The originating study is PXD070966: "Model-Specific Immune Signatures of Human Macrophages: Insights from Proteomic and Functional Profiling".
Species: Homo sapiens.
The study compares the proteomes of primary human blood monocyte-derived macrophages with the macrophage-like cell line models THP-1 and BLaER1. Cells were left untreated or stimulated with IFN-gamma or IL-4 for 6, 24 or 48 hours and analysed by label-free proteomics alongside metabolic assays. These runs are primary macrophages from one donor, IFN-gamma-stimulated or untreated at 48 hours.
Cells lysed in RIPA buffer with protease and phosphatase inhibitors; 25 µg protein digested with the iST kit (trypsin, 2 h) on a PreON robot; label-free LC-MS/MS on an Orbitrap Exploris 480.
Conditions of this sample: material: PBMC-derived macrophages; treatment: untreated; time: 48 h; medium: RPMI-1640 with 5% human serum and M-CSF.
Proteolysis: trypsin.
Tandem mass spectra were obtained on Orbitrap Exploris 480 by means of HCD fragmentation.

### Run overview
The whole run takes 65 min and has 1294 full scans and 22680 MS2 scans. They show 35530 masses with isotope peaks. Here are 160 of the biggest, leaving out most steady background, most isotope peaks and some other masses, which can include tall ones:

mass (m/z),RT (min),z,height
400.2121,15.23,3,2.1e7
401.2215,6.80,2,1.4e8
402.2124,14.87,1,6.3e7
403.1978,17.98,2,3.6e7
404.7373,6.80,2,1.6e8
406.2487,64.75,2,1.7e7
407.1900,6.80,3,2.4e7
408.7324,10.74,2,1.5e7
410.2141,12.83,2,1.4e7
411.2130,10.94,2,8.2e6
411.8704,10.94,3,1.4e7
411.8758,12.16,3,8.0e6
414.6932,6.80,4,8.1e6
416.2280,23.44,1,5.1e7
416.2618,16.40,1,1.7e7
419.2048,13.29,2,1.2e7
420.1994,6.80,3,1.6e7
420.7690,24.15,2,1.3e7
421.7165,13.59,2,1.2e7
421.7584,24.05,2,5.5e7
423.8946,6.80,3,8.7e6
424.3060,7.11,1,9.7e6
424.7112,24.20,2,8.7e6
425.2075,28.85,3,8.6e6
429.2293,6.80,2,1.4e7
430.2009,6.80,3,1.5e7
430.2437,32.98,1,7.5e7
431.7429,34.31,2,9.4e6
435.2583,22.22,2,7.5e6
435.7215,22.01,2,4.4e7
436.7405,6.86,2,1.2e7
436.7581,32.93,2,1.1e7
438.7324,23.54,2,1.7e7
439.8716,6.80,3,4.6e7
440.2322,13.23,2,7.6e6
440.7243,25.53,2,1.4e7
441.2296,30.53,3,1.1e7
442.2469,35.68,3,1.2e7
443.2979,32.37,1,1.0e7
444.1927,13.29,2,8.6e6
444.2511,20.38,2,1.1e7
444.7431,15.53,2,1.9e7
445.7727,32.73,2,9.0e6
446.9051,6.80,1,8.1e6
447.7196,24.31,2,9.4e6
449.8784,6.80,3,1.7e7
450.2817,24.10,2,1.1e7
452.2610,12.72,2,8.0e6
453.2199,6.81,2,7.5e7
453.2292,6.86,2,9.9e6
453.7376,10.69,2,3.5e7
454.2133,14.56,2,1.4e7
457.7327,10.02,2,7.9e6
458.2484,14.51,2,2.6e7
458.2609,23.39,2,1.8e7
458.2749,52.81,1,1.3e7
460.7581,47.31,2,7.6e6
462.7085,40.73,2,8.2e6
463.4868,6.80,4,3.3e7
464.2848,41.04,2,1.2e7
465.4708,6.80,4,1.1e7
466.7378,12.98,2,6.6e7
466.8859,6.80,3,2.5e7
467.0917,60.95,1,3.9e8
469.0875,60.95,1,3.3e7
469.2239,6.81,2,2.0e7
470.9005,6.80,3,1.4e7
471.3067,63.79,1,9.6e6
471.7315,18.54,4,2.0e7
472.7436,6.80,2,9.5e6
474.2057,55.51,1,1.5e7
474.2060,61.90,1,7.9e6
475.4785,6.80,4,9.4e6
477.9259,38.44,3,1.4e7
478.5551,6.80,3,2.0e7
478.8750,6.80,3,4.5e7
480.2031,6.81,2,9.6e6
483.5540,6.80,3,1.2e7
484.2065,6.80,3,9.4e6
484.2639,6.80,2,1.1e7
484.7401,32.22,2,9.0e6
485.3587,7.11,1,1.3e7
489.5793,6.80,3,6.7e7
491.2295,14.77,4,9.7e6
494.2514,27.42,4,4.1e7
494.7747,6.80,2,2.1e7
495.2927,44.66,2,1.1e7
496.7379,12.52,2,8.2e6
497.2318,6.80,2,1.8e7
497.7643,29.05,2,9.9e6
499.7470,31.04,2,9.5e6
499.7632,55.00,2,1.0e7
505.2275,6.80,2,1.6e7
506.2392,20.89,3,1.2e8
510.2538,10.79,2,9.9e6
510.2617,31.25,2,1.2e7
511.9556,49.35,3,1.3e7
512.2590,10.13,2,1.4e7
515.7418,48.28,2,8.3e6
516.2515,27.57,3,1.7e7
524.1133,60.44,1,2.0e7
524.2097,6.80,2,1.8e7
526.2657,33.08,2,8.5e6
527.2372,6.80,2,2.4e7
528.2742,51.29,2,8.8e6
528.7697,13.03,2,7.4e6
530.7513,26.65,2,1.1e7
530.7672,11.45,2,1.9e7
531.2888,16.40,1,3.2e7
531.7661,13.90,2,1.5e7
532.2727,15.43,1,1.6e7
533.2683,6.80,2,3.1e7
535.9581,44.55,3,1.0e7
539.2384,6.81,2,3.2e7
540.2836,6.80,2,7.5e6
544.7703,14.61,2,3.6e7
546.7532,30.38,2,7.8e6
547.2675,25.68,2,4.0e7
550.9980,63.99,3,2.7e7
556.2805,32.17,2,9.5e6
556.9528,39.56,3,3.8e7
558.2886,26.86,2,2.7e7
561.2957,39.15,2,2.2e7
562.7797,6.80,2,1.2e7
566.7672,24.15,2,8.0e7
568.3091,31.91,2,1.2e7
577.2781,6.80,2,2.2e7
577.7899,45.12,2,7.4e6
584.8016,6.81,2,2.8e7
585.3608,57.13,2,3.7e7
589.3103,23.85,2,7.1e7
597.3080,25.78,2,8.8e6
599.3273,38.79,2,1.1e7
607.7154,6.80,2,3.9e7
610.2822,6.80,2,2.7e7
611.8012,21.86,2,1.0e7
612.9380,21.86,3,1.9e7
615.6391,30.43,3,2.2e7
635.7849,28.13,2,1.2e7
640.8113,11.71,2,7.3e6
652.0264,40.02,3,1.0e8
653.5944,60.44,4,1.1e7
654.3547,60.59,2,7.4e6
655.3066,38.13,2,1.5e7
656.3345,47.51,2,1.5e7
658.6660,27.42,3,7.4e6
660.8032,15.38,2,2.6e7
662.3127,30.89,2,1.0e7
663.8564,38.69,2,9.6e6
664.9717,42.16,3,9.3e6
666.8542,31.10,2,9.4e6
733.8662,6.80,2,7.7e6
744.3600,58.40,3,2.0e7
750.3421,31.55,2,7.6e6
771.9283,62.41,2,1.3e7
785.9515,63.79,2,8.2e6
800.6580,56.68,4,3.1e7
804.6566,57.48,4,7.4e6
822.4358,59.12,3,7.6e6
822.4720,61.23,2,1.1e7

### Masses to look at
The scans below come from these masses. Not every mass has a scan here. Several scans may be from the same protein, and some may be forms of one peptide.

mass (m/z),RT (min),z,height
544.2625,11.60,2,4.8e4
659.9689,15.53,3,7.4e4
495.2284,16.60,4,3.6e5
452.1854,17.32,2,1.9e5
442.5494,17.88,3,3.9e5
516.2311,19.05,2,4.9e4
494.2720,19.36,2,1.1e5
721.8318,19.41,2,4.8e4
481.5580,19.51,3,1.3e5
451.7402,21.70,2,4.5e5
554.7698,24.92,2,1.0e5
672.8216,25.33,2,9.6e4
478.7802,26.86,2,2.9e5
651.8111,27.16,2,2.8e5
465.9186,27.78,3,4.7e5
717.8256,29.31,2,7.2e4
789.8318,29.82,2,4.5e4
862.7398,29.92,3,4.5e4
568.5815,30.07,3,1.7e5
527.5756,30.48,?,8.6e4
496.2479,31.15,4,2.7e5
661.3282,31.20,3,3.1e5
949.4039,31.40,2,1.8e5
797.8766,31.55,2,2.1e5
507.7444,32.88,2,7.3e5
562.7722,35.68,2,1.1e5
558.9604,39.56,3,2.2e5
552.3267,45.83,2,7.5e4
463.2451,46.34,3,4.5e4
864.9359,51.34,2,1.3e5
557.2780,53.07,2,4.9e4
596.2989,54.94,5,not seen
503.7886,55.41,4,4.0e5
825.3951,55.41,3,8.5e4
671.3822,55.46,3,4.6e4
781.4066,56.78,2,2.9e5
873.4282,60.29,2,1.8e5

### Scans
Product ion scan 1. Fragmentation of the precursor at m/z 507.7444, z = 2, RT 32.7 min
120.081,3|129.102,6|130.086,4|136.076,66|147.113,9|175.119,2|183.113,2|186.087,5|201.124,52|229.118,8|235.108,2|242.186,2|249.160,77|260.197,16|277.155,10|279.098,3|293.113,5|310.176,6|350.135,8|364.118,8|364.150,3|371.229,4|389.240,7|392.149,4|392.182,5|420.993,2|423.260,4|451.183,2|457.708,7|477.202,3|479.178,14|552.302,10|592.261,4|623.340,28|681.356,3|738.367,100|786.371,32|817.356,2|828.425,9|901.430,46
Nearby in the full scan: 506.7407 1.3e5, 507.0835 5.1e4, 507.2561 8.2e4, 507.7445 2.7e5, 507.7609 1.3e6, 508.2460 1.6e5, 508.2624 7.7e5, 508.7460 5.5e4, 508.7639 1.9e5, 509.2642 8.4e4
Peak annotations:
y1 +K: 147.113
y2 +Y: 310.176
y3 +I: 423.260
y4 +E: 552.302
y5 +A: 623.340
y6 +M(diox): 786.371
b2 +DI: 229.118
b3 +M(diox): 392.149
y1-H2O: 129.102
y1-NH3: 130.086
a2: 201.124
a3: 364.150
int. M(diox)AE: 364.118
int. IM(diox)AE: 477.202
imm. Y: 136.076
Proposed peptide: DIM(diox)AEIYK, highly likely
From: Cathepsin B (CTSB, P07858)

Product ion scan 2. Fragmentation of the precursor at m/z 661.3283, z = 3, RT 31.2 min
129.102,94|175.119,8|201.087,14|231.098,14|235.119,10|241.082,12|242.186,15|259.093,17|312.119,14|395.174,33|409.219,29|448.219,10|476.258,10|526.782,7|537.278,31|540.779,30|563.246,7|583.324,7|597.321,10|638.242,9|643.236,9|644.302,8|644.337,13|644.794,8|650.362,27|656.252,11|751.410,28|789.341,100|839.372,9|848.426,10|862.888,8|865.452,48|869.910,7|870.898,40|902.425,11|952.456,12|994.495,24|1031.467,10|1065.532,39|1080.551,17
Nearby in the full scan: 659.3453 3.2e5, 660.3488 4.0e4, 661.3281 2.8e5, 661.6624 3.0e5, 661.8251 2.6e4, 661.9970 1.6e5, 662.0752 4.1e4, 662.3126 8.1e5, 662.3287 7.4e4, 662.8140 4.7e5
Peak annotations:
y3 +WDK: 448.219
y4 +D: 563.246
y6 +PE: 789.341
y6++: 395.174
y7 +L: 902.425
y8 +E: 1031.467
y14++: 870.898
b2 +IK: 242.186
b8++: 476.258
b9 +E: 1080.551
b9++: 540.779
b10++ +L: 597.321
y1-H2O: 129.102
int. PEDWD: 643.236
Proposed peptide: IKPHLM(ox)SQELPEDWDK, highly likely
From: Protein disulfide-isomerase (P4HB, P07237)
Further peaks fit a co-eluting peptide: EEAENTLQSFR [z=2] - y1 175.119, b2 259.093, y3 409.219, y4 537.278, y5 650.362, y6 751.410, y7 865.452, y8 994.495, y9 1065.532

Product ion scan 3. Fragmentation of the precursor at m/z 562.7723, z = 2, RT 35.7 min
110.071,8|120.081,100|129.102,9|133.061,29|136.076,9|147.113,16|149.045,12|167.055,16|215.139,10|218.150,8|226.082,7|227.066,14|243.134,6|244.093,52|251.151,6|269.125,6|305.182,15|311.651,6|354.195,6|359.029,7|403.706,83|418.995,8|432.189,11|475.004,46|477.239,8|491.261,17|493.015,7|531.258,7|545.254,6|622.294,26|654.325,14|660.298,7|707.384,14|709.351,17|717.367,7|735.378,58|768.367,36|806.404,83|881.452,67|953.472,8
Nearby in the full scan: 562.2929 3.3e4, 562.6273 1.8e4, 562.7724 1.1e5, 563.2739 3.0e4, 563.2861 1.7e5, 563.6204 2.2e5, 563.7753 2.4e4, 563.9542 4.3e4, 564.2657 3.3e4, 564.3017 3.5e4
Peak annotations:
y1 +K: 147.113
y2 +A: 218.150
y3 +S: 305.182
y4 +W: 491.261
y5 +Y: 654.325
y6 +N: 768.367
y7 +L: 881.452
b2 +DQ: 244.093
y1-H2O: 129.102
b2-H2O: 226.082
b2-NH3: 227.066
imm. Y: 136.076
Proposed peptide: DQLNYWSAK, almost certain
From: [F-actin]-monooxygenase MICAL1 (MICAL1, Q8TDZ2)
Further peaks fit a co-eluting peptide: LHGQEGLFPGNYVEK [z=3] - b2 251.151, b6 622.294, y6 709.351, b7 735.378, y7 806.404, y8 953.472

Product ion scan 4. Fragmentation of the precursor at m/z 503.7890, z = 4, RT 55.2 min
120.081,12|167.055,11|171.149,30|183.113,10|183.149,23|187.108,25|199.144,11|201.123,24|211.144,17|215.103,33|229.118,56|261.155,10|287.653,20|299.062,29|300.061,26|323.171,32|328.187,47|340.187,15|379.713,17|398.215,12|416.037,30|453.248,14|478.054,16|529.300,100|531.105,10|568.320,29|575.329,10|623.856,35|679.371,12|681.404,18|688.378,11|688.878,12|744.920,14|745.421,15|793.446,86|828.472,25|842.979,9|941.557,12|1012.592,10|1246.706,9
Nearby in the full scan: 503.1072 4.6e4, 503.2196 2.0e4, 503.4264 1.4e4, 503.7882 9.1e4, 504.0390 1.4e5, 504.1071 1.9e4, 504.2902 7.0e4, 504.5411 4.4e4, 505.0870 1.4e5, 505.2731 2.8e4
Peak annotations:
y3 +GGK: 261.155
y4 +H: 398.215
y6 +GI: 568.320
y7 +L: 681.404
y8 +F: 828.472
y9 +L: 941.557
y10 +A: 1012.592
y11++ +H: 575.329
y12 +P: 1246.706
y12++: 623.856
y13++ +E: 688.378
y14++ +I: 744.920
y15++ +P: 793.446
y15+++: 529.300
y16++ +V: 842.979
b2 +ID: 229.118
b3 +V: 328.187
y2-NH3: 187.108
y13-H2O++: 679.371
a2: 201.123
int. VV-CO: 171.149
int. PI-CO: 183.149
int. VV: 199.144
int. PI: 211.144
int. DV: 215.103
int. PIE: 340.187
imm. F: 120.081
y13++ 13C: 688.878
y14++ 13C: 745.421
Proposed peptide: IDVVPIEPHALFLGIHGGK, almost certain
From: Interleukin-1 receptor antagonist protein (IL1RN, P18510)

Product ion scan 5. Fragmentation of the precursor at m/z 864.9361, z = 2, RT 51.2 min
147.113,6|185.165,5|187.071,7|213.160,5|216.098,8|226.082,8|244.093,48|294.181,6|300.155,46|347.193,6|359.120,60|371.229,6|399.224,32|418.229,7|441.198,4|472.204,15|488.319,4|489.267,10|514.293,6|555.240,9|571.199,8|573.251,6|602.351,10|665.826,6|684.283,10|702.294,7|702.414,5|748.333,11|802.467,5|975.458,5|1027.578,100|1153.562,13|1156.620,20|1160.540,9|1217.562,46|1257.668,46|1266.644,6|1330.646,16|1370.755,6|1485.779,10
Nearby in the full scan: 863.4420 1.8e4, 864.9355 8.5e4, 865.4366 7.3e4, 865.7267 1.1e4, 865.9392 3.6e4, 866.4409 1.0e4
Peak annotations:
y1 +K: 147.113
y3 +AE: 347.193
y4 +A: 418.229
y5 +A: 489.267
y6 +L: 602.351
y8 +SI: 802.467
y10 +PQ: 1027.578
y10++: 514.293
y11 +E: 1156.620
y12 +T: 1257.668
y13 +I: 1370.755
y14 +D: 1485.779
b2 +NE: 244.093
b3 +D: 359.120
b4 +I: 472.204
b5 +T: 573.251
b6 +E: 702.294
b2-H2O: 226.082
b5-H2O: 555.240
b6-H2O: 684.283
a2: 216.098
Proposed peptide: NEDITEPQSILAAAEK, almost certain
From: Glutathione S-transferase kappa 1 (GSTK1, Q9Y2Q3)

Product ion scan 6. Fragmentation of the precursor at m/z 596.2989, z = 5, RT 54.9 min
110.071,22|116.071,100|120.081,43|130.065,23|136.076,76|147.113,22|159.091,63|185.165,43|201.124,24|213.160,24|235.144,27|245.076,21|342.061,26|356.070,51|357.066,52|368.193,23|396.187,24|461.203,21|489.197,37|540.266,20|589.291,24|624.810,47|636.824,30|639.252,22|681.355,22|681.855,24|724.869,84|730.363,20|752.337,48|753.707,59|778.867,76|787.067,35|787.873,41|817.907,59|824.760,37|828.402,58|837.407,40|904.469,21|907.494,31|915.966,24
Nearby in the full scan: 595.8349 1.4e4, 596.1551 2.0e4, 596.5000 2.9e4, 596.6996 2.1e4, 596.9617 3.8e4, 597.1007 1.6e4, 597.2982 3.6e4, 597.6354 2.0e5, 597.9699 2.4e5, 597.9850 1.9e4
Peak annotations:
y1 +K: 147.113
y10++: 589.291
y11++ +A: 624.810
y12++ +I: 681.355
y13++ +S: 724.869
y14++ +W: 817.907
y16++ +PV: 915.966
y20+++: 753.707
b2 +ED: 245.076
b4-H2O: 489.197
imm. H: 110.071
imm. Y: 136.076
imm. W: 159.091
y12++ 13C: 681.855
Proposed peptide: EDYVLVAGHYPVWSIAEHGPTHC(cam)LVK, highly likely
From: Tartrate-resistant acid phosphatase type 5 (ACP5, P13686)

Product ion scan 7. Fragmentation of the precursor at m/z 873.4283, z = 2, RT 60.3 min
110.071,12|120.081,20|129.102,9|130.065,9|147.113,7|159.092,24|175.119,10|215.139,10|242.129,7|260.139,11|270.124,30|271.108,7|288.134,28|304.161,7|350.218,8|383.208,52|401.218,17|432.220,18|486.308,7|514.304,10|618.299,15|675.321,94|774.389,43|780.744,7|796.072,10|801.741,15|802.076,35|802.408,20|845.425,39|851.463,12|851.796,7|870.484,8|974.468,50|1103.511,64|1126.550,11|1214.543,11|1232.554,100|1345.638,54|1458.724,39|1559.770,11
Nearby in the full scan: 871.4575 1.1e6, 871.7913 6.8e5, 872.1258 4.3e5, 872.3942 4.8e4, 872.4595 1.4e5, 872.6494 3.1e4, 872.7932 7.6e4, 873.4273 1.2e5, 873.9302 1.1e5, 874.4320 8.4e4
Peak annotations:
y1 +R: 175.119
y2 +E: 304.161
y3 +Q: 432.220
y4 +W: 618.299
y5 +G: 675.321
y6 +V: 774.389
y7 +A: 845.425
y8 +E: 974.468
y9 +E: 1103.511
y10 +E: 1232.554
y11 +L: 1345.638
y12 +L: 1458.724
y13 +T: 1559.770
b2 +WT: 288.134
b3 +L: 401.218
b4 +L: 514.304
y10-H2O: 1214.543
b2-H2O: 270.124
b3-H2O: 383.208
a2: 260.139
a4: 486.308
int. TL: 215.139
imm. W: 159.092
Proposed peptide: WTLLEEEAVGWQER, almost certain
From: Apolipoprotein B receptor (APOBR, Q0VD83)

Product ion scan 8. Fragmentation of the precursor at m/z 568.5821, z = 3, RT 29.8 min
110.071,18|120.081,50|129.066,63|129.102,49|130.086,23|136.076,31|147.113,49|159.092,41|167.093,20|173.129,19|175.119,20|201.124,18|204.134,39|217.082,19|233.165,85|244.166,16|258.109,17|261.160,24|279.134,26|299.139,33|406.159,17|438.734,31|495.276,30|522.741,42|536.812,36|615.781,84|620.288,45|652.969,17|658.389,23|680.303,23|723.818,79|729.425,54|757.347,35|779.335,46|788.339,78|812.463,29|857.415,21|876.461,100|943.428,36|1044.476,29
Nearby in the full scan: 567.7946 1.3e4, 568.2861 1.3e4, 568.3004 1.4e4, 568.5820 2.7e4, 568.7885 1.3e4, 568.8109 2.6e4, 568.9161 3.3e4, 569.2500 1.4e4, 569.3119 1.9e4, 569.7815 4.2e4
Peak annotations:
y1 +K: 147.113
y2 +G: 204.134
y3++ +E: 167.093
y6 +GET: 620.288
y7 +H: 757.347
y8 +W: 943.428
y9 +T: 1044.476
y9++: 522.741
y10++ +W: 615.781
y11++ +E: 680.303
y12++ +S: 723.818
y13++ +E: 788.339
b2 +GA: 129.066
b3 +E: 258.109
y1-H2O: 129.102
y1-NH3: 130.086
y13-H2O++: 779.335
int. ES: 217.082
imm. H: 110.071
imm. W: 159.092
Proposed peptide: GAESEWTWHGETEGK, almost certain
From: Apolipoprotein B receptor (APOBR, Q0VD83)

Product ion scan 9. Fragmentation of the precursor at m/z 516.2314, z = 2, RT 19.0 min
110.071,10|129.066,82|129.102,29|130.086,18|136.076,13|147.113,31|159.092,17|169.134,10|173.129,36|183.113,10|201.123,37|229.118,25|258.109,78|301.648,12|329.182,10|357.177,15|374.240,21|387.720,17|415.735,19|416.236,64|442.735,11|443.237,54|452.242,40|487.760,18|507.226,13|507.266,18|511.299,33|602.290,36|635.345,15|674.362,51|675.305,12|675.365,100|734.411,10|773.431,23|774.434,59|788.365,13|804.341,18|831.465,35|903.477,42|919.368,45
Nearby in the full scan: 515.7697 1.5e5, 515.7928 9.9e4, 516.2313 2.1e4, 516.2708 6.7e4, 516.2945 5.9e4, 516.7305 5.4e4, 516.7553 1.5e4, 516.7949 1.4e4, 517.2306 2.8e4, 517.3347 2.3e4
Peak annotations:
y5: 602.290
y5++: 301.648
y6 +W: 788.365
p-H2O++: 507.226
imm. W: 159.092
Proposed peptide: QDWPDTNR, highly likely
From: [F-actin]-monooxygenase MICAL1 (MICAL1, Q8TDZ2)

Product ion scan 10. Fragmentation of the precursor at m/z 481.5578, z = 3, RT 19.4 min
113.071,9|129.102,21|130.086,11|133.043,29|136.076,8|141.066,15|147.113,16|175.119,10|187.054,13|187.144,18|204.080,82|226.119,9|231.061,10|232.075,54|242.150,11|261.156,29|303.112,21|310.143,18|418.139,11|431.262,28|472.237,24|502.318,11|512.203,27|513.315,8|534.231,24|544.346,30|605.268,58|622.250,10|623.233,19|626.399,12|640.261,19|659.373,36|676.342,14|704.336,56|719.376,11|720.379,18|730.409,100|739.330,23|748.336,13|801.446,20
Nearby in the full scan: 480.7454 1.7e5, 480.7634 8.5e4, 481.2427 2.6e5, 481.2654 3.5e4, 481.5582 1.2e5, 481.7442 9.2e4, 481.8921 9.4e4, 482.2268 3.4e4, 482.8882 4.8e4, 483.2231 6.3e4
Peak annotations:
y1 +K: 147.113
y2 +M(diox): 310.143
y4 +SD: 512.203
y5 +Q: 640.261
y6 +V: 739.330
b4: 534.231
b5 +A: 605.268
b6 +V: 704.336
y1-H2O: 129.102
y1-NH3: 130.086
y5-H2O: 622.250
y5-NH3: 623.233
a6: 676.342
Proposed peptide: RFDDAVVQSDM(diox)K, highly likely
From: Heat shock cognate 71 kDa protein (HSPA8, P11142)

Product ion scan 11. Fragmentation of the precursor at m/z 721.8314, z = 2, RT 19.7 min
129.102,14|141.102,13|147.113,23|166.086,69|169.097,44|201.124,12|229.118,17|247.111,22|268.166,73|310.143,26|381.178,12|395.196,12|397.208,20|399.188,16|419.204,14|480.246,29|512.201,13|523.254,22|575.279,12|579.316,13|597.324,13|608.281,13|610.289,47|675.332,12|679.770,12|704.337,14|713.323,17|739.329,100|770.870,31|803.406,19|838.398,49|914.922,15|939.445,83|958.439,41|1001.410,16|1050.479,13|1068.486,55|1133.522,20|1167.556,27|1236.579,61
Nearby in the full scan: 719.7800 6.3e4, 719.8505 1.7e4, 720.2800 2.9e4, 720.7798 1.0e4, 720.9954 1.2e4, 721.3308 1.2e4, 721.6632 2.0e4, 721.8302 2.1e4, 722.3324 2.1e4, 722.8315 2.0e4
Same neutral mass as scan 10, in a different charge state and at about the same time. The peaks in common include scan 10's b6, y1, y2, y4 and y6.
Peak annotations:
y1 +K: 147.113
y2 +M(diox): 310.143
y4 +SD: 512.201
y6 +VQ: 739.329
y7 +V: 838.398
b3 +RFD: 419.204
b6 +DAV: 704.337
b7 +V: 803.406
b10 +QSD: 1133.522
y1-H2O: 129.102
p-NH3++: 713.323
Proposed peptide: RFDDAVVQSDM(diox)K, highly likely
From: Heat shock cognate 71 kDa protein (HSPA8, P11142)

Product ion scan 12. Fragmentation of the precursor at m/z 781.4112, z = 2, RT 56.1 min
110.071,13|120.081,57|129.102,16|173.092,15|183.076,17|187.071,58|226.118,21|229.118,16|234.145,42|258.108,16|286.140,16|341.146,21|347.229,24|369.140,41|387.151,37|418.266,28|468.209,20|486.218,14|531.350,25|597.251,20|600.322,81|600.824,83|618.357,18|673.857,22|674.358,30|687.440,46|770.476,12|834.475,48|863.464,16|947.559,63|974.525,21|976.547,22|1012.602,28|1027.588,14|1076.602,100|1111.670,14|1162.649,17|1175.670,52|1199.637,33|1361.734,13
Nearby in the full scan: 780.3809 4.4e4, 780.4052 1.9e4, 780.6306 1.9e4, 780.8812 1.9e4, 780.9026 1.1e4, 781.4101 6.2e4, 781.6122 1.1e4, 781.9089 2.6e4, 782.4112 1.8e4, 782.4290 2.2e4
Peak annotations:
y2 +SK: 234.145
y3 +L: 347.229
y4 +A: 418.266
y5 +L: 531.350
y7 +GV: 687.440
y8 +M(ox): 834.475
y9 +L: 947.559
y10 +E: 1076.602
y11 +V: 1175.670
y13 +GE: 1361.734
b3 +EAG: 258.108
b4 +E: 387.151
b5 +V: 486.218
y1-H2O: 129.102
y8-CH4SO: 770.476
y10-CH4SO: 1012.602
y11-CH4SO: 1111.670
b2-H2O: 183.076
b4-H2O: 369.140
b5-H2O: 468.209
b6-H2O: 597.251
a2: 173.092
int. GE: 187.071
int. EV: 229.118
int. GEV: 286.140
Proposed peptide: EAGEVELM(ox)GVLALSK, almost certain
From: Apolipoprotein B receptor (APOBR, Q0VD83)

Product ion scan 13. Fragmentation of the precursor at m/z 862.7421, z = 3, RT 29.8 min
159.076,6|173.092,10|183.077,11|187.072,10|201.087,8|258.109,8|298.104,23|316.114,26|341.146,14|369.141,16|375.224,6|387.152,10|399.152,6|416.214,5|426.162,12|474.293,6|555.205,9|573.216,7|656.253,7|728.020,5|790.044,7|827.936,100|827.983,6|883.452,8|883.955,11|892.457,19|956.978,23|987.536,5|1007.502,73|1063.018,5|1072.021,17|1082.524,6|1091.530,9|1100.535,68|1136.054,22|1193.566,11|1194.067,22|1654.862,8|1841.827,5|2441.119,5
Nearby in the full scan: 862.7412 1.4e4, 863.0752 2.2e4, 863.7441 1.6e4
Peak annotations:
y3 +VEK: 375.224
y4 +V: 474.293
y9: 987.536
y17: 1654.862
y17++: 827.936
y18++ +E: 892.457
y19++ +E: 956.978
y20++ +T: 1007.502
y21++ +E: 1072.021
y22++ +G: 1100.535
y23++ +A: 1136.054
y24++ +D: 1193.566
b2 +EA: 201.087
b3 +D: 316.114
b4 +A: 387.152
b6 +GE: 573.216
y18-H2O++: 883.452
y21-H2O++: 1063.018
y22-H2O++: 1091.530
b2-H2O: 183.077
b3-H2O: 298.104
b4-H2O: 369.141
b5-H2O: 426.162
b6-H2O: 555.205
b7-H2O: 656.253
a2: 173.092
int. AD-CO: 159.076
int. AD: 187.072
int. ADA: 258.109
y18-H2O++ 13C: 883.955
y24++ 13C: 1194.067
Proposed peptide: EADAGETEEPGAEGAGKGEEVVVVEK, highly likely
From: Apolipoprotein B receptor (APOBR, Q0VD83)

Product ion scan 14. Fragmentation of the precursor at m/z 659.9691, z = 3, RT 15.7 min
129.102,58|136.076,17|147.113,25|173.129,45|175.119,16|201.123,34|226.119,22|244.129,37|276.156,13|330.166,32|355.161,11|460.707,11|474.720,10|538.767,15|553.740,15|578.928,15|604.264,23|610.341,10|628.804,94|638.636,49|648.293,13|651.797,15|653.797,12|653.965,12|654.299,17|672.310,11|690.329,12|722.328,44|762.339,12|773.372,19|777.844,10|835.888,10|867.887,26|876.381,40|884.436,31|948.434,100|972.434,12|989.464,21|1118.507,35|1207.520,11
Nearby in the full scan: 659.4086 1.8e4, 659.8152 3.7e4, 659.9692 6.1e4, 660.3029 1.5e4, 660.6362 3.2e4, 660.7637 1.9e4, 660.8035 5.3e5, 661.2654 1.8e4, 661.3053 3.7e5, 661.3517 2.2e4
Peak annotations:
y1 +R: 175.119
y6: 610.341
y7 +M(diox): 773.372
y8++ +M(ox): 460.707
y10++ +GE: 553.740
y11 +T: 1207.520
y11++: 604.264
y12++ +V: 653.797
y13++ +H: 722.328
y15++ +YQ: 867.887
y15+++: 578.928
b3 +SGV: 244.129
b6 +YQH: 672.310
y13-CH4SO++: 690.329
y14-NH3++: 777.844
y15-CH4SO++: 835.888
b3-H2O: 226.119
p-CH4SO+++: 638.636
p-H2O+++: 653.965
p-NH3+++: 654.299
imm. Y: 136.076
Proposed peptide: SGVYQHVTGEM(ox)M(diox)GGHAIR, highly likely
From: Cathepsin B (CTSB, P07858)

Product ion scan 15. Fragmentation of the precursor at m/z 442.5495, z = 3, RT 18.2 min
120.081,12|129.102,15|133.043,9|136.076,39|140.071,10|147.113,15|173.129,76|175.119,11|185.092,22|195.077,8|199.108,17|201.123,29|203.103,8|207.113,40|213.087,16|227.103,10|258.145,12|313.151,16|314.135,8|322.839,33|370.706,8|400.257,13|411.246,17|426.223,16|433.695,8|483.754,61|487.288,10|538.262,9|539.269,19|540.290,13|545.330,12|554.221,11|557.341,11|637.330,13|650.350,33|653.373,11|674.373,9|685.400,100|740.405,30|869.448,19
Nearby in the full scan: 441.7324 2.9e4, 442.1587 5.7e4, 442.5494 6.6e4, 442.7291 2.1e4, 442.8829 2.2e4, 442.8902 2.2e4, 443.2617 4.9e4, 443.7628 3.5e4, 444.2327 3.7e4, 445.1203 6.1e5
Peak annotations:
y1 +R: 175.119
y3 +HV: 411.246
y4 +E: 540.290
y5 +L: 653.373
y6 +S: 740.405
y6++: 370.706
y7 +E: 869.448
y8++ +P: 483.754
y8+++: 322.839
y7-H2O++: 426.223
y9-H2O++: 539.269
b2-H2O: 213.087
a2: 203.103
int. PES: 314.135
Proposed peptide: ETEPESLEHVR, almost certain
From: Apolipoprotein B receptor (APOBR, Q0VD83)

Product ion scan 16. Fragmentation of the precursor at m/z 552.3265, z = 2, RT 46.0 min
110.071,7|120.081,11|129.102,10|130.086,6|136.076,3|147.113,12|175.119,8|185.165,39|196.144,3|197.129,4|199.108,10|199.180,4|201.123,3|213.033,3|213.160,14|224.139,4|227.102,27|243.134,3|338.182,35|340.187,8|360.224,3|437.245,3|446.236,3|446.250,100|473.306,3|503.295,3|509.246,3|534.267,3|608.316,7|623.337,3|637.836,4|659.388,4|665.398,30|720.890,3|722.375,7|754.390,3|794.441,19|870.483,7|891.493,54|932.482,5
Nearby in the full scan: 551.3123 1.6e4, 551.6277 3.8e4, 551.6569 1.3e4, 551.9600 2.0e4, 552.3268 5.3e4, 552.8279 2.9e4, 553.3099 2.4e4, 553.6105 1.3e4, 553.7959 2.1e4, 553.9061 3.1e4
Peak annotations:
y1 +R: 175.119
y5: 665.398
y6 +E: 794.441
y7 +P: 891.493
y7++: 446.250
b2 +VL: 213.160
y7-H2O++: 437.245
a2: 185.165
int. PE-CO: 199.108
int. PE: 227.102
int. EI: 243.134
int. LPE: 340.187
imm. Y: 136.076
Proposed peptide: VLPEIYLTR, almost certain
From: Plexin-D1 (PLXND1, Q9Y4D7)

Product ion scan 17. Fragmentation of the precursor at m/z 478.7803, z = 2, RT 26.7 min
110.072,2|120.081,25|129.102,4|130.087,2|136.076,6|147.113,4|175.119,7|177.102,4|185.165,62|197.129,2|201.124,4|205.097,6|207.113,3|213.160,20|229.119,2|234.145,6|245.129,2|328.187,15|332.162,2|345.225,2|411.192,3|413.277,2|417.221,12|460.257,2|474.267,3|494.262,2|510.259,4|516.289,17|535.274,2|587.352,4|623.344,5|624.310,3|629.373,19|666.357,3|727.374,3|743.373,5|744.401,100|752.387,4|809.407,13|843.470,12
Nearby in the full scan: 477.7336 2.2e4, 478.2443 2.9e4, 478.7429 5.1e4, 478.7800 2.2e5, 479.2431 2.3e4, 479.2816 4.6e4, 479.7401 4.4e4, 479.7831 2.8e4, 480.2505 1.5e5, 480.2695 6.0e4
Peak annotations:
y1 +R: 175.119
y3 +NQ: 417.221
y4 +V: 516.289
y5 +L: 629.373
y6 +D: 744.401
y7 +V: 843.470
b2 +LV: 213.160
b3 +D: 328.187
y6-NH3: 727.374
a2: 185.165
int. DL-CO: 201.124
int. DL: 229.119
Proposed peptide: LVDLVNQR, almost certain
From: [F-actin]-monooxygenase MICAL1 (MICAL1, Q8TDZ2)

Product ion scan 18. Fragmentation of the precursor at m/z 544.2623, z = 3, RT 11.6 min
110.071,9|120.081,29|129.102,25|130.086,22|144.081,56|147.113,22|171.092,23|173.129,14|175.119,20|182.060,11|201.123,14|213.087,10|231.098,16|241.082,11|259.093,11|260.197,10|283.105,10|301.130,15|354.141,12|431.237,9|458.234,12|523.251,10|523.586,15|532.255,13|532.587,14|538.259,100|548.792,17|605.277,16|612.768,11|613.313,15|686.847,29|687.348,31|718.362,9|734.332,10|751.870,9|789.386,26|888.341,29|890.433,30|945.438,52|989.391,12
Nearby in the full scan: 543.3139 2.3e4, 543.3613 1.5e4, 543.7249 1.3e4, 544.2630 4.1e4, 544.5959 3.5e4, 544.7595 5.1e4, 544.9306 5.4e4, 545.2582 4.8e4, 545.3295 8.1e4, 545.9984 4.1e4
Peak annotations:
y1 +K: 147.113
y8++: 548.792
y9++ +E: 613.313
y10++ +F: 686.847
y10+++: 458.234
b2 +EE: 259.093
y1-H2O: 129.102
y1-NH3: 130.086
b2-H2O: 241.082
b9-H2O++: 612.768
a2: 231.098
p-H2O+++: 538.259
imm. H: 110.071
imm. F: 120.081
y10++ 13C: 687.348
Proposed peptide: EEFEHQQK(cam)ELEK, less likely; or EEFEH(cam)QQKELEK, less likely
From: Heat shock cognate 71 kDa protein (HSPA8, P11142), if the peptide is right

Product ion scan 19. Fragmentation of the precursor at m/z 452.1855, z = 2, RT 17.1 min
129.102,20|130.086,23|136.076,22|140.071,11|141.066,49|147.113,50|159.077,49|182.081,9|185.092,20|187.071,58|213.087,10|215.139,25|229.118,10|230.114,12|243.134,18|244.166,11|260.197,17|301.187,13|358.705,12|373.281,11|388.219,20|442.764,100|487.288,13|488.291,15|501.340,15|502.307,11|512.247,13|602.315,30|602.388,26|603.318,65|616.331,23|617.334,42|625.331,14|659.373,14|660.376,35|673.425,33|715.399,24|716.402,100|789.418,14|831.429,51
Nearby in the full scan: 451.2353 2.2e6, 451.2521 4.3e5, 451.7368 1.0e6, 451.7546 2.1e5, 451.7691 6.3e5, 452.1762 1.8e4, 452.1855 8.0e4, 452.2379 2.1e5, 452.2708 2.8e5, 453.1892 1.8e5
Peak annotations: none made
Proposed peptide: unknown

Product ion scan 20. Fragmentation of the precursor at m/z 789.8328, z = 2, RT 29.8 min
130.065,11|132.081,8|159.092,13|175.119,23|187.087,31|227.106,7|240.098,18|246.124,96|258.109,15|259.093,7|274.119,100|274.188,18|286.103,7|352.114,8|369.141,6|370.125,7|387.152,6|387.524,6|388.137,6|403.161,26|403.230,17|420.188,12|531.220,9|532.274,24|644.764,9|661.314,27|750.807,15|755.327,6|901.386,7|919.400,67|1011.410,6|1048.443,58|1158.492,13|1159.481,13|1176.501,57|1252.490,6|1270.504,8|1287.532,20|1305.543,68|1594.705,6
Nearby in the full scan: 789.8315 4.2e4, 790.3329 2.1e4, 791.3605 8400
Peak annotations:
y1 +R: 175.119
y2 +V: 274.188
y3 +E: 403.230
y4 +E: 532.274
y5 +E: 661.314
y7 +EE: 919.400
y8 +E: 1048.443
y9 +Q: 1176.501
y10 +E: 1305.543
b2 +SW: 274.119
b3 +E: 403.161
b4 +Q: 531.220
y7-H2O: 901.386
y9-H2O: 1158.492
y9-NH3: 1159.481
y10-H2O: 1287.532
y10-NH3++: 644.764
a2: 246.124
int. EQ-H2O: 240.098
int. EQ: 258.109
int. EE: 259.093
int. EQE-H2O: 369.141
int. EEE-H2O: 370.125
int. EQE: 387.152
int. EEE: 388.137
imm. W: 159.092
Proposed peptide: SWEQEEEEEEVR, almost certain
From: Apolipoprotein B receptor (APOBR, Q0VD83)

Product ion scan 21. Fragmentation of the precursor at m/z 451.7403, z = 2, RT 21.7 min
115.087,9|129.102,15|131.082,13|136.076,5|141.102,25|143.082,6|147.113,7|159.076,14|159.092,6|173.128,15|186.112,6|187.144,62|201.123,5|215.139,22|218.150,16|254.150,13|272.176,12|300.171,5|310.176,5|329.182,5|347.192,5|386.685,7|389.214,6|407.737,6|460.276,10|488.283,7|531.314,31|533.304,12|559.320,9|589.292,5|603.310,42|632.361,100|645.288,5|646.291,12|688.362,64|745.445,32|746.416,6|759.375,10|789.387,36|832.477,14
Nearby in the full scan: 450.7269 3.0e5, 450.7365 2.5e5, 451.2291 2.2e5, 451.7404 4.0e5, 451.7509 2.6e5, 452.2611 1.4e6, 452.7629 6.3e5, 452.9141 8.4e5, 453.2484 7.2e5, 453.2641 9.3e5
Peak annotations:
y1 +K: 147.113
y3 +NQ: 389.214
y4 +V: 488.283
y5 +D: 603.310
y6 +W: 789.387
b2 +IW: 300.171
y1-H2O: 129.102
y6-NH3++: 386.685
a2: 272.176
imm. W: 159.092
Proposed peptide: IWDVNQK, almost certain
From: Interleukin-1 receptor antagonist protein (IL1RN, P18510)

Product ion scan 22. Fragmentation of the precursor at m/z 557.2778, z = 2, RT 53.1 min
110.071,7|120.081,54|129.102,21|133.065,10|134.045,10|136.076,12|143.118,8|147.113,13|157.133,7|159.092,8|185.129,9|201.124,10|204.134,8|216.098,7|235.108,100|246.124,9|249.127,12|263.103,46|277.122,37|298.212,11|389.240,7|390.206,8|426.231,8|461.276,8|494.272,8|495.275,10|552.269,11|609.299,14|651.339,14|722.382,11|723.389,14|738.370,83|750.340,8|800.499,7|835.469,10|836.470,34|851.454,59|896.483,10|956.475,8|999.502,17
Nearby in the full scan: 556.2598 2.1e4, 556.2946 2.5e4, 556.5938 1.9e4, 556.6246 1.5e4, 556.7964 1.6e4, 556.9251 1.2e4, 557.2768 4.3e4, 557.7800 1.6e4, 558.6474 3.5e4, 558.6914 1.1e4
Peak annotations:
y1 +K: 147.113
y3 +LE: 389.240
y4 +M(diox): 552.269
y5 +V: 651.339
y6 +S: 738.370
y7 +L: 851.454
y7++: 426.231
b2 +DF: 263.103
y1-H2O: 129.102
a2: 235.108
int. LS: 201.124
int. M(diox)L-CO: 249.127
int. M(diox)L: 277.122
imm. F: 120.081
Proposed peptide: DFLSVM(diox)LEK, highly likely
From: Glutathione S-transferase kappa 1 (GSTK1, Q9Y2Q3)

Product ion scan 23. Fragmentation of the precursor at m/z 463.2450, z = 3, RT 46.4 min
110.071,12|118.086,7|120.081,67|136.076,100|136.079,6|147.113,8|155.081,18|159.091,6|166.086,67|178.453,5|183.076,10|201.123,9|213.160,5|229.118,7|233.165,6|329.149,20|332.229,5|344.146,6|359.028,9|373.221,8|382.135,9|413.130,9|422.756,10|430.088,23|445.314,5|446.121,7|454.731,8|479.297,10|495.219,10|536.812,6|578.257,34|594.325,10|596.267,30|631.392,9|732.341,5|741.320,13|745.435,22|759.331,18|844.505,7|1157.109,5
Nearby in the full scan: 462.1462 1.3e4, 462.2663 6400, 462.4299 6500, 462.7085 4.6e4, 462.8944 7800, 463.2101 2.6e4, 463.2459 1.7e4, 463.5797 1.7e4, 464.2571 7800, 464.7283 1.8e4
Peak annotations:
y1 +K: 147.113
y2 +K(cam): 332.229
y3 +L: 445.314
y4 +W: 631.392
y5 +N: 745.435
y5++: 373.221
y6 +V: 844.505
y6++: 422.756
y7++ +I: 479.297
y8++ +D: 536.812
y9++ +D: 594.325
b2-H2O: 183.076
b4-H2O: 413.130
imm. W: 159.091
Proposed peptide: EADDIVNWLK(cam)K, highly likely
From: Protein disulfide-isomerase (P4HB, P07237)

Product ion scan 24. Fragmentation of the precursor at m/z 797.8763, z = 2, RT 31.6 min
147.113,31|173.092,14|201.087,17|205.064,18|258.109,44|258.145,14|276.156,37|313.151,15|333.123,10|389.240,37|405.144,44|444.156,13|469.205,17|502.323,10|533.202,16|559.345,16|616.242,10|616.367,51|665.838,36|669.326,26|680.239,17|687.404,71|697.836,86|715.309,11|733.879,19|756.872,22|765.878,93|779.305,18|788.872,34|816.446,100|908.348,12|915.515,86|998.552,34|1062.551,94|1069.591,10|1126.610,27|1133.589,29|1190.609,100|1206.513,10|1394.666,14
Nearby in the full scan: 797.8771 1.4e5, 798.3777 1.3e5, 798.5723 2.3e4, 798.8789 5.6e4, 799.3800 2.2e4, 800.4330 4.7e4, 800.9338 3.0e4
Peak annotations:
y1 +K: 147.113
y2 +E: 276.156
y3 +L: 389.240
y4 +L: 502.323
y5 +G: 559.345
y6 +G: 616.367
y7 +A: 687.404
y8 +E: 816.446
y9 +V: 915.515
y10 +M(ox): 1062.551
y11 +A: 1133.589
y12 +G: 1190.609
y13++ +M(ox): 669.326
y14 +G: 1394.666
y14++: 697.836
b2 +AE: 201.087
b3 +G: 258.109
b4 +M(ox): 405.144
b6 +GA: 533.202
b7 +M(ox): 680.239
b8 +V: 779.305
b9 +E: 908.348
b13: 1206.513
y2-H2O: 258.145
y10-CH4SO: 998.552
y11-CH4SO: 1069.591
y12-CH4SO: 1126.610
y14-CH4SO++: 665.838
b5-H2O: 444.156
b6-CH4SO: 469.205
b7-CH4SO: 616.242
b8-CH4SO: 715.309
a2: 173.092
p-CH4SO++: 765.878
p-H2O++: 788.872
int. GM(ox): 205.064
int. GM(ox)GA: 333.123
Proposed peptide: AEGM(ox)GAM(ox)VEAGGLLEK, almost certain
From: Apolipoprotein B receptor (APOBR, Q0VD83)

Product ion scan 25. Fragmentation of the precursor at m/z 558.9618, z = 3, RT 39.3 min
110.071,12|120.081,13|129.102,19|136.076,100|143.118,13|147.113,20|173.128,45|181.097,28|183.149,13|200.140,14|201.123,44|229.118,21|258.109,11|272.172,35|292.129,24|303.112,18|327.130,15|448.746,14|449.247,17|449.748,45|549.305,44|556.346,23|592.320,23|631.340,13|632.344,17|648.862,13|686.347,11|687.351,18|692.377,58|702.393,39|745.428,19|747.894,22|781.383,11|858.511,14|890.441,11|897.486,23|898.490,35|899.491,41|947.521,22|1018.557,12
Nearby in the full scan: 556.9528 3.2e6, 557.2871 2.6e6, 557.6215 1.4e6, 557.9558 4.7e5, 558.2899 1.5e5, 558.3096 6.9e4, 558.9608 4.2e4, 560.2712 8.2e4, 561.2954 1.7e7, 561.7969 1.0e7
Peak annotations:
y1 +K: 147.113
y10++: 592.320
y11++ +I: 648.862
y12++ +S: 692.377
b2 +YQ: 292.129
y1-H2O: 129.102
y13-NH3++: 747.894
imm. H: 110.071
imm. Y: 136.076
Proposed peptide: YQSILENHLTESIK, highly likely
From: Ras-related protein Rab-7b (RAB7B, Q96AH8)

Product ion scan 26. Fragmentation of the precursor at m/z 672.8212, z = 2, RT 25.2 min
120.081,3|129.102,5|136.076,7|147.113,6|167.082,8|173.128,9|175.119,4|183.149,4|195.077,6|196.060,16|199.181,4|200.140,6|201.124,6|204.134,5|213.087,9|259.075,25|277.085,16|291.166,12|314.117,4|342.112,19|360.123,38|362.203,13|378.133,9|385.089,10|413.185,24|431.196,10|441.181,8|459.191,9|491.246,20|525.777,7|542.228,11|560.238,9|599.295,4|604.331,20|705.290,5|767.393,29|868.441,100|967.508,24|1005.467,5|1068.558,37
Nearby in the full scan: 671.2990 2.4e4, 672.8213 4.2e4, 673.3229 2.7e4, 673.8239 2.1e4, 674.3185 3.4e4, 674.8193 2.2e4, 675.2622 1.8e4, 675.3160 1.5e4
Peak annotations:
y1 +K: 147.113
y2 +G: 204.134
y3 +S: 291.166
y4 +A: 362.203
y5 +E: 491.246
y6 +I: 604.331
y7 +Y: 767.393
y8 +T: 868.441
y9 +V: 967.508
y10 +T: 1068.558
b2 +EM(ox): 277.085
b3 +T: 378.133
y1-H2O: 129.102
y10-H2O++: 525.777
y11-H2O++: 599.295
b2-CH4SO: 213.087
b2-H2O: 259.075
b3-H2O: 360.123
b4-H2O: 459.191
b5-H2O: 560.238
int. TV-CO: 173.128
int. TV: 201.124
imm. Y: 136.076
Proposed peptide: EM(ox)TVTYIEASGK, almost certain
From: Tartrate-resistant acid phosphatase type 5 (ACP5, P13686)

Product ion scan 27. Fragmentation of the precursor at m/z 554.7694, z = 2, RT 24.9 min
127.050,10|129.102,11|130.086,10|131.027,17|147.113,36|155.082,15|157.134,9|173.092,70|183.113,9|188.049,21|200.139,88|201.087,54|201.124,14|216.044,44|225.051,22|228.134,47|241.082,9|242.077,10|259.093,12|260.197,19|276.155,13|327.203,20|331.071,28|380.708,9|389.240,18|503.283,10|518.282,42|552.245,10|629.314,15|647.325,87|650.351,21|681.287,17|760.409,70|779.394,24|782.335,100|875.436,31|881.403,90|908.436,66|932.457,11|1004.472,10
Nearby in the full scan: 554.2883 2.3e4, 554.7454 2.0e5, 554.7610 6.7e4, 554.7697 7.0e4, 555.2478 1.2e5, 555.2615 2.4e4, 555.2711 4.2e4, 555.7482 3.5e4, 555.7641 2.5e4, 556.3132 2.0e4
Peak annotations:
y4: 552.245
y5 +E: 681.287
y6 +T: 782.335
y7 +V: 881.403
b2 +NL: 228.134
b3 +V: 327.203
a2: 200.139
Proposed peptide: NLVTEDVM(diox)R, highly likely
From: Glucose-6-phosphate isomerase (GPI, P06744)

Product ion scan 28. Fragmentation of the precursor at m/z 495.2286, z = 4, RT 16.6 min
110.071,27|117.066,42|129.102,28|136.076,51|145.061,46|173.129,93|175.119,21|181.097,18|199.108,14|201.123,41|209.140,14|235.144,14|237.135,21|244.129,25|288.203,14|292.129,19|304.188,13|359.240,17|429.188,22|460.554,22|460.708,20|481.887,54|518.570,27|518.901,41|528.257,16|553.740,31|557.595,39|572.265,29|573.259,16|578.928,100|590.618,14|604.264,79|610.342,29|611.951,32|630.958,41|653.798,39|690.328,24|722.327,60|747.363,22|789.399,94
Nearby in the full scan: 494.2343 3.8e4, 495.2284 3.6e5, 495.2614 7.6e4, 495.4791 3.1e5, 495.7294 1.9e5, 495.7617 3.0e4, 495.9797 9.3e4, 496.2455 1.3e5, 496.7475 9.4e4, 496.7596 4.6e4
The same neutral mass as scan 14, at another charge. A modification may sit on another residue here, which would move the fragments between the two sites. Shared peaks include that scan's y1, y6, y8++, y10++, y11++, y12++, y13++ and y15+++.
Peak annotations:
y1 +R: 175.119
y2 +I: 288.203
y3 +A: 359.240
y6 +GGH: 610.342
y8++ +M(diox)M(ox): 460.708
y10++ +GE: 553.740
y11++ +T: 604.264
y12++ +V: 653.798
y13++ +H: 722.327
y13+++: 481.887
y15+++ +YQ: 578.928
y16+++ +V: 611.951
y17+++ +G: 630.958
b2 +SG: 145.061
b3 +V: 244.129
y11-CH4SO++: 572.265
y13-CH4SO++: 690.328
a2: 117.066
int. VT-CO: 173.129
int. VT: 201.123
int. HV-CO: 209.140
int. HV: 237.135
int. YQ: 292.129
int. YQH: 429.188
int. VYQH: 528.257
imm. H: 110.071
imm. Y: 136.076
Proposed peptide: SGVYQHVTGEM(diox)M(ox)GGHAIR, highly likely
From: Cathepsin B (CTSB, P07858)

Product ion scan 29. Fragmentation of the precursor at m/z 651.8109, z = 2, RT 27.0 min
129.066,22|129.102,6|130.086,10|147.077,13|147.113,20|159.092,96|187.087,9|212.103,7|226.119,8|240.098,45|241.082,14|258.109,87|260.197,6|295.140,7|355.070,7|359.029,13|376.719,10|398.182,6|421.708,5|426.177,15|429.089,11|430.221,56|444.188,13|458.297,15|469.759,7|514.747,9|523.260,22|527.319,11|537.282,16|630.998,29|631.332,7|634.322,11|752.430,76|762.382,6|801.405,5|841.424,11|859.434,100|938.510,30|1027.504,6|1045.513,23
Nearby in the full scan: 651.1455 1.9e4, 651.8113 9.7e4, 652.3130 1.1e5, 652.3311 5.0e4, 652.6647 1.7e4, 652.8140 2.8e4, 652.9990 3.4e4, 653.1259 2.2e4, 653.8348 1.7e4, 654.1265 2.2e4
Peak annotations:
y1 +K: 147.113
y2 +I: 260.197
y5 +C(cam)P(ox)T: 634.322
y6 +Q: 762.382
y7 +P: 859.434
y7++: 430.221
y8 +W: 1045.513
y8++: 523.260
b2 +EQ: 258.109
b3 +W: 444.188
y1-H2O: 129.102
y1-NH3: 130.086
y7-H2O: 841.424
y7-NH3++: 421.708
y8-H2O: 1027.504
y8-NH3++: 514.747
b2-H2O: 240.098
b2-NH3: 241.082
b3-H2O: 426.177
int. PQ: 226.119
imm. W: 159.092
Proposed peptide: EQWPQC(cam)P(ox)TIK, about even; or EQWP(ox)QC(cam)PTIK, less likely
From: Cathepsin B (CTSB, P07858), if the peptide is right

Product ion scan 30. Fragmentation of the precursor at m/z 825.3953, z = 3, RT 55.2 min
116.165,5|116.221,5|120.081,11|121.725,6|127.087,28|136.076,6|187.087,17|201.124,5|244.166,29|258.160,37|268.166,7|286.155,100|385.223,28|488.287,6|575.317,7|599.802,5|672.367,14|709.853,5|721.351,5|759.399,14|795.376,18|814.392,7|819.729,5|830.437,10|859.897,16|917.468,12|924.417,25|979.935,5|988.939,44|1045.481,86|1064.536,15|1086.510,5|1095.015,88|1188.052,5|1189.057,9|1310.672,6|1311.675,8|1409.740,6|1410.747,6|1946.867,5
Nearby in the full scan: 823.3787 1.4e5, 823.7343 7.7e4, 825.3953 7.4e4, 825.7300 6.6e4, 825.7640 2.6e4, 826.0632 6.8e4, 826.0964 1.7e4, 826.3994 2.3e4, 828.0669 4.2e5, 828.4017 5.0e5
Peak annotations:
y2 +PK: 244.166
y4 +PF: 488.287
y5 +S: 575.317
y14++: 795.376
y15++ +E: 859.897
y16++ +E: 924.417
y17++ +E: 988.939
y18++ +L: 1045.481
y19++ +V: 1095.015
y20++ +W: 1188.052
b2 +VW: 286.155
b3 +V: 385.223
y17-H2O++: 979.935
y19-NH3++: 1086.510
a2: 258.160
imm. F: 120.081
Proposed peptide: VWVLEEEGDEEREAEVSPFPK, almost certain
From: Apolipoprotein B receptor (APOBR, Q0VD83)

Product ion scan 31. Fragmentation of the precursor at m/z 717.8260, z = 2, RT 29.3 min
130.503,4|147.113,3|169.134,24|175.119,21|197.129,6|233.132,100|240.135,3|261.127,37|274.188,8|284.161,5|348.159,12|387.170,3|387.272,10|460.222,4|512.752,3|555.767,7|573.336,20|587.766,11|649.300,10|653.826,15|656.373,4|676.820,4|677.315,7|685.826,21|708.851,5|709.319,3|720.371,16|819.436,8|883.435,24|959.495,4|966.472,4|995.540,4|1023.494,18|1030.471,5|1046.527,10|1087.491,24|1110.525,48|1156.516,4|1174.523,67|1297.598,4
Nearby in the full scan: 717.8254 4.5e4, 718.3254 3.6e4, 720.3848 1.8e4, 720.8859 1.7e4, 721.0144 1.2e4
Peak annotations:
y1 +R: 175.119
y2 +V: 274.188
y3 +L: 387.272
y5 +GE: 573.336
y8 +MYM(diox): 1030.471
y9 +G: 1087.491
y10 +S: 1174.523
y10++: 587.766
b2 +M(ox)I: 261.127
b3 +S: 348.159
y10-H2O: 1156.516
b2-CH4SO: 197.129
b3-CH4SO: 284.161
b4-H2O: 387.170
a2: 233.132
p-CH4SO++: 685.826
p-NH3++: 709.319
Proposed peptide: M(ox)ISGMYM(diox)GELVR, about even; or M(ox)ISGM(diox)YMGELVR, less likely
From: Hexokinase-2 (HK2, P52789)

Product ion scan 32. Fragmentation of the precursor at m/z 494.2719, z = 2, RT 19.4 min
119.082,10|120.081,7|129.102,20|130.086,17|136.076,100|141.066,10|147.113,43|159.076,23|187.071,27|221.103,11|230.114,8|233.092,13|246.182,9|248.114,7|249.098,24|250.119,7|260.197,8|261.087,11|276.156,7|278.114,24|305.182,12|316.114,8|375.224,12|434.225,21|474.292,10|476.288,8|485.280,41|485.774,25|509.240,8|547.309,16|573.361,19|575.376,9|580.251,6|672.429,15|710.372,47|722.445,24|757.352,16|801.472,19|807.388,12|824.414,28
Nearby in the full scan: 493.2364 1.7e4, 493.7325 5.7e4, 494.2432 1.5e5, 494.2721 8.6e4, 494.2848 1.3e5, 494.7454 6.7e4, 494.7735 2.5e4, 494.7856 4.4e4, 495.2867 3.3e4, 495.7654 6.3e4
Peak annotations:
y1 +K: 147.113
y2 +E: 276.156
y3 +V: 375.224
y4 +V: 474.292
y5 +V: 573.361
y6 +V: 672.429
y7 +E: 801.472
b2 +GE: 187.071
b3 +E: 316.114
y1-H2O: 129.102
y1-NH3: 130.086
a2: 159.076
Proposed peptide: GEEVVVVEK, almost certain
From: Apolipoprotein B receptor (APOBR, Q0VD83)
Further peaks fit a co-eluting peptide: YNYIEGTK [z=2] - b2 278.114, y3 305.182, y4 434.225, y5 547.309, y6 710.372, y7 824.414

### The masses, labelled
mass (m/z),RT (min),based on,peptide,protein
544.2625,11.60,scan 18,EEFEHQQK(cam)ELEK (only a guess),"HSPA8, if the peptide is right"
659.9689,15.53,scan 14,SGVYQHVTGEM(ox)M(diox)GGHAIR,CTSB
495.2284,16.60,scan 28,SGVYQHVTGEM(diox)M(ox)GGHAIR,CTSB
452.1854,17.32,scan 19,unlabelled,-
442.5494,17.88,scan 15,ETEPESLEHVR,APOBR
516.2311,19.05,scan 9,QDWPDTNR,MICAL1
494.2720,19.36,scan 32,GEEVVVVEK,APOBR
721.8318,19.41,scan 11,RFDDAVVQSDM(diox)K,HSPA8
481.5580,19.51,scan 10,RFDDAVVQSDM(diox)K,HSPA8
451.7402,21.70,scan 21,IWDVNQK,IL1RN
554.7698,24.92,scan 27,NLVTEDVM(diox)R,GPI
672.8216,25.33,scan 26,EM(ox)TVTYIEASGK,ACP5
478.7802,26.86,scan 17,LVDLVNQR,MICAL1
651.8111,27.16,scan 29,EQWPQC(cam)P(ox)TIK (uncertain),"CTSB, if the peptide is right"
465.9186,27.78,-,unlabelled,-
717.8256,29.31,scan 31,M(ox)ISGMYM(diox)GELVR (site uncertain),HK2
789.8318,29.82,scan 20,SWEQEEEEEEVR,APOBR
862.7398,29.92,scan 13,EADAGETEEPGAEGAGKGEEVVVVEK,APOBR
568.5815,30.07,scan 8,GAESEWTWHGETEGK,APOBR
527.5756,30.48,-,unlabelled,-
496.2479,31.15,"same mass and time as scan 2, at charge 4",IKPHLM(ox)SQELPEDWDK,P4HB
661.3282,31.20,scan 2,IKPHLM(ox)SQELPEDWDK,P4HB
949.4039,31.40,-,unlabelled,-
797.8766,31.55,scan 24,AEGM(ox)GAM(ox)VEAGGLLEK,APOBR
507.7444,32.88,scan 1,DIM(diox)AEIYK,CTSB
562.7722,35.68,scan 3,DQLNYWSAK,MICAL1
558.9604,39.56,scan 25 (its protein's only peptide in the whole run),YQSILENHLTESIK,RAB7B (rests on one peptide)
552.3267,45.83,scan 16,VLPEIYLTR,PLXND1
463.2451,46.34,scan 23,EADDIVNWLK(cam)K,P4HB
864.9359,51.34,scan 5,NEDITEPQSILAAAEK,GSTK1
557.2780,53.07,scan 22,DFLSVM(diox)LEK,GSTK1
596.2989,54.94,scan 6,EDYVLVAGHYPVWSIAEHGPTHC(cam)LVK,ACP5
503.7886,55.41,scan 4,IDVVPIEPHALFLGIHGGK,IL1RN
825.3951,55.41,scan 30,VWVLEEEGDEEREAEVSPFPK,APOBR
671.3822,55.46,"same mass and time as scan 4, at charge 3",IDVVPIEPHALFLGIHGGK,IL1RN
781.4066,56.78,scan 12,EAGEVELM(ox)GVLALSK,APOBR
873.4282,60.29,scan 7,WTLLEEEAVGWQER,APOBR

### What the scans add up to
- Scans 1, 14 and 28: 2 peptides of Cathepsin B (CTSB, P07858). These scans cover residues 238-245 and 264-281 of its 339 residues. Scan 29 may belong here too.
- Scans 2 and 23: 2 peptides of Protein disulfide-isomerase (P4HB, P07237). These scans cover residues 121-131 and 351-366 of its 508 residues.
- Scans 3, 9 and 17: 3 peptides of [F-actin]-monooxygenase MICAL1 (MICAL1, Q8TDZ2). These scans cover residues 53-61, 311-318 and 1037-1044 of its 1067 residues.
- Scans 4 and 21: 2 peptides of Interleukin-1 receptor antagonist protein (IL1RN, P18510). These scans cover residues 40-46 and 71-89 of its 177 residues.
- Scans 5 and 22: 2 peptides of Glutathione S-transferase kappa 1 (GSTK1, Q9Y2Q3). These scans cover residues 86-94 and 129-144 of its 226 residues.
- Scans 6 and 26: 2 peptides of Tartrate-resistant acid phosphatase type 5 (ACP5, P13686). These scans cover residues 197-222 and 301-312 of its 325 residues.
- Scans 7, 8, 12, 13, 15, 20, 24, 30 and 32: 9 peptides of Apolipoprotein B receptor (APOBR, Q0VD83). These scans cover residues 175-186, 195-209, 230-255, 406-426, 581-595, 865-894 and 934-944 of its 1097 residues.